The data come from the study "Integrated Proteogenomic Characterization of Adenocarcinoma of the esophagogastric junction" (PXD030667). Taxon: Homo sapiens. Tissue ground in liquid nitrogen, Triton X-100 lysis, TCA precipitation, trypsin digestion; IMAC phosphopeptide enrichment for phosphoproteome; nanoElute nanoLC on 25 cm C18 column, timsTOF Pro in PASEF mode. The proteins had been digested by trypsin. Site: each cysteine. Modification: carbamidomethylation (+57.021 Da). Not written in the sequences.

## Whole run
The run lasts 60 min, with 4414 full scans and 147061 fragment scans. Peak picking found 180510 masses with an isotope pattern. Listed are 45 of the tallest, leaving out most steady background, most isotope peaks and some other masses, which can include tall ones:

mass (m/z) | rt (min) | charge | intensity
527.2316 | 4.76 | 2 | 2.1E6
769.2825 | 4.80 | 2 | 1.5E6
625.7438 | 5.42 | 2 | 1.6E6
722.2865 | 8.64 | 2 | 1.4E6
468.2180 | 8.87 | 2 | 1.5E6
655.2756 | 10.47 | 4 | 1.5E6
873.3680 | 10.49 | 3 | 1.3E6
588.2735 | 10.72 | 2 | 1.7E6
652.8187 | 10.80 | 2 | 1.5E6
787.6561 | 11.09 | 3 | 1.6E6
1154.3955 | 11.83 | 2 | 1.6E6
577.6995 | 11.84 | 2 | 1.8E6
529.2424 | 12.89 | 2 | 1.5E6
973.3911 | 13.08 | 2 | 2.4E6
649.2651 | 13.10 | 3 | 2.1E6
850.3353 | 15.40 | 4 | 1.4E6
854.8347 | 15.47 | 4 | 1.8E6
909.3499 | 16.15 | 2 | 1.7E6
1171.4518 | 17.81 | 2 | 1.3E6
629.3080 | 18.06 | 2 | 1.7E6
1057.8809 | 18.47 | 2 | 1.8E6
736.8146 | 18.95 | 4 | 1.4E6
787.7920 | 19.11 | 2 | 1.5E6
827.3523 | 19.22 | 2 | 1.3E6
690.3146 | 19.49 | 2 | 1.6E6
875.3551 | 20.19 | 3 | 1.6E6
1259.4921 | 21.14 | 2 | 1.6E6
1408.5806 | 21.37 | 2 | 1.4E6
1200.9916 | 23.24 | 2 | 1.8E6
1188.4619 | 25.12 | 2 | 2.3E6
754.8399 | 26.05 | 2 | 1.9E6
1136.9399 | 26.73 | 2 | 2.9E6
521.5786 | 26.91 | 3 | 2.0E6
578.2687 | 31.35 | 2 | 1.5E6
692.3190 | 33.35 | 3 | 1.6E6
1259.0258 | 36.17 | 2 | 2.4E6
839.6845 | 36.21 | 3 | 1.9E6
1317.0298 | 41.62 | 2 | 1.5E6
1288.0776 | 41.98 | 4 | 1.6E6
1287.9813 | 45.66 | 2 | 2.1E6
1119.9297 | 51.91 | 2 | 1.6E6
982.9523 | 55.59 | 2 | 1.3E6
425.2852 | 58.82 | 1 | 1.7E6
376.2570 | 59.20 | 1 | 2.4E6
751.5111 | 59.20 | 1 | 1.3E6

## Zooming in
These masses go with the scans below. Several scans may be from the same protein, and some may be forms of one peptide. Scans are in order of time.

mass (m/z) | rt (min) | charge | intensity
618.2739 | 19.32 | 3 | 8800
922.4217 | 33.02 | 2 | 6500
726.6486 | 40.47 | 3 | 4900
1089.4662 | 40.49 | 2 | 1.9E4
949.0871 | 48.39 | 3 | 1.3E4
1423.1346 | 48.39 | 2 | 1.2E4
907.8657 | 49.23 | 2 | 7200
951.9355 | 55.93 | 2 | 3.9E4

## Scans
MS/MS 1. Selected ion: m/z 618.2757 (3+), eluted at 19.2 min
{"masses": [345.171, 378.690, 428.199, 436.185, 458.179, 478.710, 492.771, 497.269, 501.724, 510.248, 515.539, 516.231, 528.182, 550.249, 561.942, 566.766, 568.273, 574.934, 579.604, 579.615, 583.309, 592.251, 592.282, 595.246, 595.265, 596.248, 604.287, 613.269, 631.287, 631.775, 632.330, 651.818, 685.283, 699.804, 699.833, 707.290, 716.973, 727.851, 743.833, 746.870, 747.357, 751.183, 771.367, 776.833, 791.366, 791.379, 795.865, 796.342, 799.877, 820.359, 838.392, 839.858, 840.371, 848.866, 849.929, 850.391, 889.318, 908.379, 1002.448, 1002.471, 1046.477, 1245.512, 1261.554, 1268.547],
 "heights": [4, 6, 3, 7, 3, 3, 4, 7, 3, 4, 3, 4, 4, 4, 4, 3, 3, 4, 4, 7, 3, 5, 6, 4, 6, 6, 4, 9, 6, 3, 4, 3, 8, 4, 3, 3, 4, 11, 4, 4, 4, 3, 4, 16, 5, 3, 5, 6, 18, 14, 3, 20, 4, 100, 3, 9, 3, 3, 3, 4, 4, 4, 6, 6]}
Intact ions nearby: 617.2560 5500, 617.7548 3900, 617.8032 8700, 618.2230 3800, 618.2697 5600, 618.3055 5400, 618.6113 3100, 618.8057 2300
Assigned peaks: 595.25 (y(5)), 1261.55 (y(11)), 699.80 (y(12)++ +H), 776.83 (y(14)++ +GP), 820.36 (y(15)++ +S), 848.87 (y(16)++ +G), 592.28 (b(7)), 345.17 (b(8)++ +P), 1002.47 (b(11) +PDT), 497.27 (y(5)-H3PO4), 727.85 (y(14)-H3PO4++), 771.37 (y(15)-H3PO4++), 799.88 (y(16)-H3PO4++), 839.86 (y(16)-H2O++)
Candidates, best first:
  GVGSGPHPPDTQQPS(+79.97)PSK (prob. 0.70)
  GVGSGPHPPDTQQPSPS(+79.97)K (prob. 0.15)
Localization is not certain.
Protein: Tensin-3 (TNS3, Q68CZ2)

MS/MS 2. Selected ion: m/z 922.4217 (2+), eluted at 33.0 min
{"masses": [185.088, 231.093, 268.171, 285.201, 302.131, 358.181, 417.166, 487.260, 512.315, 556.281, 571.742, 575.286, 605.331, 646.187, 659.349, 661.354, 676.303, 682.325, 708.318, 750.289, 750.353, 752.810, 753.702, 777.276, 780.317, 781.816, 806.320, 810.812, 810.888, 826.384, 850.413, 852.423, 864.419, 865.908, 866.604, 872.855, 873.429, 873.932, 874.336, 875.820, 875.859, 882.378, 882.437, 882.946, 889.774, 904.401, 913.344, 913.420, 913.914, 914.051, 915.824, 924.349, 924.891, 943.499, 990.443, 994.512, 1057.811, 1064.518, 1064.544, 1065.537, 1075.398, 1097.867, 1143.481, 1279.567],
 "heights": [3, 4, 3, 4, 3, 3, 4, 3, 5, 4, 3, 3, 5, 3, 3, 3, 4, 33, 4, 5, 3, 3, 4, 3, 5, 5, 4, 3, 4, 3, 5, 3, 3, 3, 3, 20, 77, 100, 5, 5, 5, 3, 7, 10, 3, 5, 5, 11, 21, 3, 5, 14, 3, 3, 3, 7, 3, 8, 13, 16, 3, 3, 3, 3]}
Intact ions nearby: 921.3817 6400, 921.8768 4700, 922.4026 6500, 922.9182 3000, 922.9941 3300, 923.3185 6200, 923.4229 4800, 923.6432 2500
Assigned peaks: 1064.54 (y(10)), 358.18 (b(4)), 556.28 (b(6) +PT), 780.32 (b(8) +GS(+79.97)), 990.44 (b(10) +PL), 750.35 (y(7)-NH3), 682.33 (b(8)-H3PO4), 873.43 (precursor-H3PO4++), 913.42 (precursor-H2O++), 913.91 (precursor-NH3++), 873.93 (precursor-H3PO4++ isotope)
Candidates, best first:
  GSGRPTGS(+79.97)PLSAEFSGTR (prob. 0.50)
  other (prob. 0.50)
Protein: Tensin-3 (TNS3, Q68CZ2), if the peptide is right

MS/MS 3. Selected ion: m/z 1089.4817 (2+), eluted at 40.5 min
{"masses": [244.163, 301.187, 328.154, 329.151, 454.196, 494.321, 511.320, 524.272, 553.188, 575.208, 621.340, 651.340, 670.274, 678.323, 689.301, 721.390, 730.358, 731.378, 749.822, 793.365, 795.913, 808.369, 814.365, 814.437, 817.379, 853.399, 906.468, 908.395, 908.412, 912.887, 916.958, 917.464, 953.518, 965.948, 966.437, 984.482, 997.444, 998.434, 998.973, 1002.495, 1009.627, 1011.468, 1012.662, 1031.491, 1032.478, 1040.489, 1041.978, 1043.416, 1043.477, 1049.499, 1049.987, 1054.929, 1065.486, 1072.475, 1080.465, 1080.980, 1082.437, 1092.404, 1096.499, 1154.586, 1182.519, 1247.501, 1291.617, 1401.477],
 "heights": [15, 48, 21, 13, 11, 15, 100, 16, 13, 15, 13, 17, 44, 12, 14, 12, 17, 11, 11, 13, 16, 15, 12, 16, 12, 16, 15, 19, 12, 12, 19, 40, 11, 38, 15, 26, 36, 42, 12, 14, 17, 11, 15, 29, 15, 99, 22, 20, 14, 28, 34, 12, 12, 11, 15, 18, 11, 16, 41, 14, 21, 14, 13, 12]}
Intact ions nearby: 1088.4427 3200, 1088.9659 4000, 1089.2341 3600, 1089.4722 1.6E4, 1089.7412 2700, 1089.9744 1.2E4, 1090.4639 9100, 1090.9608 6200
Assigned peaks: 244.16 (y(2) +PK), 301.19 (y(3) +G), 511.32 (y(5) +PI), 678.32 (y(6) +S(+79.97)), 1082.44 (y(10)), 965.95 (y(18)++), 575.21 (b(5)), 997.44 (b(9)), 1096.50 (b(10) +V), 984.48 (y(10)-H3PO4), 1154.59 (y(12)-H3PO4), 1291.62 (y(13)-H3PO4), 793.37 (y(15)-H2O++), 908.41 (y(17)-H2O++), 916.96 (y(18)-H3PO4++), 670.27 (b(6)-H2O), 908.40 (b(8)-H2O), 1040.49 (precursor-H3PO4++), 1080.47 (precursor-H2O++), 1080.98 (precursor-NH3++), 917.46 (y(18)-H3PO4++ isotope)
Candidates, best first:
  SCPETLTHAVGMSES(+79.97)PIGPK (prob. 0.85)
  other (prob. 0.15)
Protein: Tensin-3 (TNS3, Q68CZ2)

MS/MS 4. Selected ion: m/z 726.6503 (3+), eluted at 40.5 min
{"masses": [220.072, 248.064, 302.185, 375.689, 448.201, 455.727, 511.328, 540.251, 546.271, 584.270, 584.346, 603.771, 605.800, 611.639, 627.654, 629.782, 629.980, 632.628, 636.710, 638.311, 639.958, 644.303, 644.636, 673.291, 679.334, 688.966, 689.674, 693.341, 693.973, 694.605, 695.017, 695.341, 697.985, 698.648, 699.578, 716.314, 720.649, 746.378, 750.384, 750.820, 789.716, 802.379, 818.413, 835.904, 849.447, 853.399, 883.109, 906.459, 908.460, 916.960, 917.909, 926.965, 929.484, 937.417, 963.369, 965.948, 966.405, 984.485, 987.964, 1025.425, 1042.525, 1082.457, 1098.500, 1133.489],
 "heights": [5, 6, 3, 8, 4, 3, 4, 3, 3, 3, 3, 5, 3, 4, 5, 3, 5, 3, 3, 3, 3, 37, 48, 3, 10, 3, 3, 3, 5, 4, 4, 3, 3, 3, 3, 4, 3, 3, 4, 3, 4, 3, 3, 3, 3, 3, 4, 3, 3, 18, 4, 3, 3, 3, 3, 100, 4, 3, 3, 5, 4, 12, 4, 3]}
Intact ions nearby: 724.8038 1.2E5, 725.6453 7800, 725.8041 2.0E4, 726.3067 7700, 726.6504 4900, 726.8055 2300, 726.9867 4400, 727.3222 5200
Same neutral mass as scan 3, in a different charge state and at about the same time. Recurring here: that scan's y(5), y(10) and y(18)++.
Assigned peaks: 511.33 (y(5)), 1025.43 (y(9)), 1082.46 (y(10) +G), 802.38 (y(15)++), 965.95 (y(18)++ +PET), 644.30 (y(18)+++), 750.82 (b(14)++), 984.49 (y(10)-H3PO4), 916.96 (y(18)-H3PO4++), 220.07 (a(2)), 720.65 (precursor-H2O+++), 679.33 (int PETLTH), 644.64 (y(18)+++ isotope)
Candidates, best first:
  SCPETLTHAVGMSES(+79.97)PIGPK (prob. 0.80)
  SCPETLTHAVGMS(+79.97)ESPIGPK (prob. 0.10)
Localization is not certain.
Protein: Tensin-3 (TNS3, Q68CZ2)

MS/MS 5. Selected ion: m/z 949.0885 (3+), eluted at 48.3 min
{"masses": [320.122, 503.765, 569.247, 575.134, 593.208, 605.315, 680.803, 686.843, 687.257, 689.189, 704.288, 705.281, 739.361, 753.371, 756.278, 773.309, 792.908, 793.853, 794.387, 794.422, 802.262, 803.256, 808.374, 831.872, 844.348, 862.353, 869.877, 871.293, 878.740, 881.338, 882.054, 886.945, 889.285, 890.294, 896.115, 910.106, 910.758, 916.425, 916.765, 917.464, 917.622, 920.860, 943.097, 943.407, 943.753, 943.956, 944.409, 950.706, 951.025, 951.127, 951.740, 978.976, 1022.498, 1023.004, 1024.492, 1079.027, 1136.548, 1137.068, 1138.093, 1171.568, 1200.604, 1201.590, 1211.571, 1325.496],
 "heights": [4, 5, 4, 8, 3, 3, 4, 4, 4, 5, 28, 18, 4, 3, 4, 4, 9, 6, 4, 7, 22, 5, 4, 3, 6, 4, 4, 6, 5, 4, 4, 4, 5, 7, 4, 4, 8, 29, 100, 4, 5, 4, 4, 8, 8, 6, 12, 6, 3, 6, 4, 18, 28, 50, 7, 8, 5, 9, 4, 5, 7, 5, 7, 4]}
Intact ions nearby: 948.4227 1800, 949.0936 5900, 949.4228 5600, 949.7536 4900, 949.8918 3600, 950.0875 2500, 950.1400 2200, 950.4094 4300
Assigned peaks: 753.37 (y(7)), 503.77 (y(10)++ +GPV), 686.84 (y(13)++ +HTQ), 792.91 (y(15)++ +VL), 978.98 (y(19)++), 1022.50 (y(20)++ +S), 1079.03 (y(21)++ +L), 1200.60 (y(23)++ +EN), 575.13 (b(4)), 689.19 (b(5) +N), 802.26 (b(6) +L), 889.29 (b(7) +S), 704.29 (b(6)-H3PO4), 871.29 (b(7)-H2O), 862.35 (b(8)-H3PO4), 916.43 (precursor-H3PO4+++), 943.10 (precursor-H2O+++), 943.41 (precursor-NH3+++), 1023.00 (y(20)++ isotope)
Candidates, best first:
  DS(+79.97)YENLSADGEVLHTQGPVDGSLYAK (prob. 0.85)
  DSY(+79.97)ENLSADGEVLHTQGPVDGSLYAK (prob. 0.05)
Localization is not certain.
Protein: Tensin-3 (TNS3, Q68CZ2)

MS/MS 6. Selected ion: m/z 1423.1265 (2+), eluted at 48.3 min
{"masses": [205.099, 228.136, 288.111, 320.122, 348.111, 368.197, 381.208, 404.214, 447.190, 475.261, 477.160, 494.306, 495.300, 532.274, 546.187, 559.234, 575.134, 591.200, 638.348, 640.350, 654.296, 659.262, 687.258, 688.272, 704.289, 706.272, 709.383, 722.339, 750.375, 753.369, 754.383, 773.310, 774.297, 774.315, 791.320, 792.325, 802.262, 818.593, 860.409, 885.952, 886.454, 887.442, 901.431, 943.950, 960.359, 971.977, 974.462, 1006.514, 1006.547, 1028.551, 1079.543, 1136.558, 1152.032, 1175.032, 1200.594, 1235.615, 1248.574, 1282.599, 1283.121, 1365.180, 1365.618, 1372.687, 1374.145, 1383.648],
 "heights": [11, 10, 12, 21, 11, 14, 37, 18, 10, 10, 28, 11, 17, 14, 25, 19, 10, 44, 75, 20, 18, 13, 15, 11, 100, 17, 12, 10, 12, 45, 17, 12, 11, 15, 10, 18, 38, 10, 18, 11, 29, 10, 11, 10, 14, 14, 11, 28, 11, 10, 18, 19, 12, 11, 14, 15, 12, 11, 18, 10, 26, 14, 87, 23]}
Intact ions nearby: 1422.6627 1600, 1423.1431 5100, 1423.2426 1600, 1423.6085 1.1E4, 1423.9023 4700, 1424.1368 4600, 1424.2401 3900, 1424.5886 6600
Same neutral mass as scan 5, at another charge and at about the same time. The peaks in common include that scan's b(4), b(6), y(7) and y(23)++.
Assigned peaks: 381.21 (y(3) +YAK), 494.31 (y(4) +L), 638.35 (y(6) +GS), 753.37 (y(7) +D), 1006.51 (y(10) +GPV), 1235.62 (y(12) +TQ), 1372.69 (y(13) +H), 885.95 (y(17)++), 1200.59 (y(23)++), 1365.62 (y(25)++ +S(+79.97)Y), 575.13 (b(4)), 802.26 (b(6) +NL), 477.16 (b(4)-H3PO4), 591.20 (b(5)-H3PO4), 704.29 (b(6)-H3PO4), 791.32 (b(7)-H3PO4), 1374.15 (precursor-H3PO4++)
Candidates, best first:
  DS(+79.97)YENLSADGEVLHTQGPVDGSLYAK (prob. 0.99)
Protein: Tensin-3 (TNS3, Q68CZ2)

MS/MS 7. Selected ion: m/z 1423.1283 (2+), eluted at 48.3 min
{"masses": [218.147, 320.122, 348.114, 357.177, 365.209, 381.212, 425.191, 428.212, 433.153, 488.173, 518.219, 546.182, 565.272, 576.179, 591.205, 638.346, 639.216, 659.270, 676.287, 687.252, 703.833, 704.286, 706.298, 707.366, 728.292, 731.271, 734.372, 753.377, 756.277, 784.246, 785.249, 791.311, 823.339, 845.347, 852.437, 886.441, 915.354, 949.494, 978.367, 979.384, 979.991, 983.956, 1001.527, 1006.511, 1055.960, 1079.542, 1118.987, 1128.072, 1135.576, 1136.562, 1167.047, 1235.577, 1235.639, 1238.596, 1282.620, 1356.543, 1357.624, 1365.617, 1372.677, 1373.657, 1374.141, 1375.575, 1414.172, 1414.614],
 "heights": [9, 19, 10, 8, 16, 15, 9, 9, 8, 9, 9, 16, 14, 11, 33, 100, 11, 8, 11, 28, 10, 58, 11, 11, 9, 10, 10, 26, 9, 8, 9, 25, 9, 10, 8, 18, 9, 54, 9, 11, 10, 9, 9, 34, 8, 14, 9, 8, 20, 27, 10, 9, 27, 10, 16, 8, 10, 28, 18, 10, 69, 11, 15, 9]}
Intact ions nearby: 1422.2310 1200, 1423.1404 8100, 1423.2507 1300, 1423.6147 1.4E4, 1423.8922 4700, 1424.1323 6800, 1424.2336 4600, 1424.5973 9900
Same precursor as scan 6 and at about the same time. Recurring here: scan 6's y(3), y(6), y(7), y(10), y(12), y(13) and y(25)++.
Assigned peaks: 218.15 (y(2) +AK), 381.21 (y(3) +Y), 638.35 (y(6) +GSL), 753.38 (y(7) +D), 852.44 (y(8) +V), 949.49 (y(9) +P), 1006.51 (y(10) +G), 1235.64 (y(12) +TQ), 1372.68 (y(13) +H), 1365.62 (y(25)++), 734.37 (y(14)-H2O++), 348.11 (b(3)-H3PO4), 591.21 (b(5)-H3PO4), 704.29 (b(6)-H3PO4), 784.25 (b(6)-H2O), 785.25 (b(6)-NH3), 791.31 (b(7)-H3PO4), 1375.58 (b(13)-H3PO4), 1374.14 (precursor-H3PO4++), 1414.61 (precursor-NH3++), 357.18 (int ENL)
Candidates, best first:
  DS(+79.97)YENLSADGEVLHTQGPVDGSLYAK (prob. 0.85)
  DSYENLS(+79.97)ADGEVLHTQGPVDGSLYAK (prob. 0.10)
Localization is not certain.
Protein: Tensin-3 (TNS3, Q68CZ2)

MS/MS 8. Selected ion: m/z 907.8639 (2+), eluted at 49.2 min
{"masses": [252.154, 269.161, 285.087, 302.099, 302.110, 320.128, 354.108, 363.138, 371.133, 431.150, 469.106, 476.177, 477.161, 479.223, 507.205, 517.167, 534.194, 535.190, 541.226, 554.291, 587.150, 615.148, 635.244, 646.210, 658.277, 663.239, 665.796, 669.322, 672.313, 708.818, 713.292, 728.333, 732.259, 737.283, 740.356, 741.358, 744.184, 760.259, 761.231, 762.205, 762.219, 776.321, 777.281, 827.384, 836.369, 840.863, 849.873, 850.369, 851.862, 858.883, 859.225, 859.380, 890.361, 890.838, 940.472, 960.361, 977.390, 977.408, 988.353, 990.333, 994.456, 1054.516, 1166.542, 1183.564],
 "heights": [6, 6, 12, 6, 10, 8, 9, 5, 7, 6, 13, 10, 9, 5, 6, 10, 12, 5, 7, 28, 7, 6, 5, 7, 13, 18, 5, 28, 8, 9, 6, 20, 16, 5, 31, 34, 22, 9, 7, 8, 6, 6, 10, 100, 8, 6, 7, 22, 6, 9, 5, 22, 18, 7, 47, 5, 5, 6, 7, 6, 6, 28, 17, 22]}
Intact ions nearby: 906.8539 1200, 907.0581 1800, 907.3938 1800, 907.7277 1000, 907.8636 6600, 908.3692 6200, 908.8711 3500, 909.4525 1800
Assigned peaks: 269.16 (y(2) +LH), 554.29 (y(5) +GEV), 669.32 (y(6) +D), 740.36 (y(7) +A), 827.38 (y(8) +S), 940.47 (y(9) +L), 1054.52 (y(10) +N), 1183.56 (y(11) +E), 302.11 (b(2) +WD), 469.11 (b(3) +S(+79.97)), 761.23 (b(5) +YE), 988.35 (b(7) +NL), 1166.54 (y(11)-NH3), 371.13 (b(3)-H3PO4), 534.19 (b(4)-H3PO4), 663.24 (b(5)-H3PO4), 777.28 (b(6)-H3PO4), 890.36 (b(7)-H3PO4), 977.41 (b(8)-H3PO4), 858.88 (precursor-H3PO4++), 302.10 (int DGE)
Candidates, best first:
  WDS(+79.97)YENLSADGEVLH (prob. 0.99)
Protein: Tensin-3 (TNS3, Q68CZ2)

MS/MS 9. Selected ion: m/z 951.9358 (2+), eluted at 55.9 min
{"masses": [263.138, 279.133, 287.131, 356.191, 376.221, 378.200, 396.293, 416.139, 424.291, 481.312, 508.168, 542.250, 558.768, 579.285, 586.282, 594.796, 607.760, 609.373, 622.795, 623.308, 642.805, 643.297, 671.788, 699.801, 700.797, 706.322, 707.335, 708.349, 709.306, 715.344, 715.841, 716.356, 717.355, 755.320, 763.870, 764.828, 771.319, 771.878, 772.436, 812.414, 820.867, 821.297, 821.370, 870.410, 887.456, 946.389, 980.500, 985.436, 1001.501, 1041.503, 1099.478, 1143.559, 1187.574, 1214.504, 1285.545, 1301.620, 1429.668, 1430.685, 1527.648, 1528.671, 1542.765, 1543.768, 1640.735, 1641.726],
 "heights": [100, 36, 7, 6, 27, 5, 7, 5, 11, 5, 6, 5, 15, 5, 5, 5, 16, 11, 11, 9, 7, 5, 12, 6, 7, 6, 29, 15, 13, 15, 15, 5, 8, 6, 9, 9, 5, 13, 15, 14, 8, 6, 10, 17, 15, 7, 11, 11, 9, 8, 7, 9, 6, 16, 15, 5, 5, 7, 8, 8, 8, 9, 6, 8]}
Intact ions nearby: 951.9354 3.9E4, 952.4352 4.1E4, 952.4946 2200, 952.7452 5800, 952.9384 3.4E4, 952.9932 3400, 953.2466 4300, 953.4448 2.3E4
Assigned peaks: 263.14 (y(2) +PF), 376.22 (y(3) +L), 579.29 (b(5)), 870.41 (b(7) +QY), 985.44 (b(8) +D), 1099.48 (b(9) +N), 1214.50 (b(10) +D), 607.76 (b(10)++), 1285.55 (b(11) +A), 671.79 (b(12)++ +G), 1527.65 (b(14) +GQ), 1640.74 (b(15) +L), 820.87 (b(15)++), 424.29 (b(4)-H3PO4), 481.31 (b(5)-H3PO4), 609.37 (b(6)-H3PO4), 772.44 (b(7)-H3PO4), 887.46 (b(8)-H3PO4), 1001.50 (b(9)-H3PO4), 558.77 (b(10)-H3PO4++), 1187.57 (b(11)-H3PO4), 622.80 (b(12)-H3PO4++), 1301.62 (b(13)-H3PO4), 1429.67 (b(14)-H3PO4), 715.34 (b(14)-H3PO4++), 755.32 (b(14)-H2O++), 1542.77 (b(15)-H3PO4), 771.88 (b(15)-H3PO4++), 356.19 (int GGQL), 416.14 (int DNDA), 508.17 (int YDND), 715.84 (b(14)-H3PO4++ isotope), 821.37 (b(15)++ isotope), 1543.77 (b(15)-H3PO4 isotope), 1641.73 (b(15) isotope)
Candidates, best first:
  KLS(+79.97)LGQYDNDAGGQLPF (prob. 0.99)
Protein: Tensin-3 (TNS3, Q68CZ2)

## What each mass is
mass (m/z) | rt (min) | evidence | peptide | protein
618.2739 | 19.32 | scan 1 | GVGSGPHPPDTQQPS(+79.97)PSK (site uncertain) | TNS3
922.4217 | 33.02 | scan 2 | GSGRPTGS(+79.97)PLSAEFSGTR (uncertain) | TNS3, if the peptide is right
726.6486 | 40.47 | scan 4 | SCPETLTHAVGMSES(+79.97)PIGPK (site uncertain) | TNS3
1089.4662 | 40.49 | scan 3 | SCPETLTHAVGMSES(+79.97)PIGPK | TNS3
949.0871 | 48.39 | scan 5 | DS(+79.97)YENLSADGEVLHTQGPVDGSLYAK (site uncertain) | TNS3
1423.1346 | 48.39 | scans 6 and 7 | DS(+79.97)YENLSADGEVLHTQGPVDGSLYAK | TNS3
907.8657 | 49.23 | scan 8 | WDS(+79.97)YENLSADGEVLH | TNS3
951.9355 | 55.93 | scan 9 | KLS(+79.97)LGQYDNDAGGQLPF | TNS3

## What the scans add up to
- Scans 1, 3, 4, 5, 6, 7, 8 and 9: 5 peptides of Tensin-3 (TNS3, Q68CZ2). These scans cover residues 330-356, 646-663, 774-790 and 887-906 of its 1445 residues. Scan 2 may belong here too.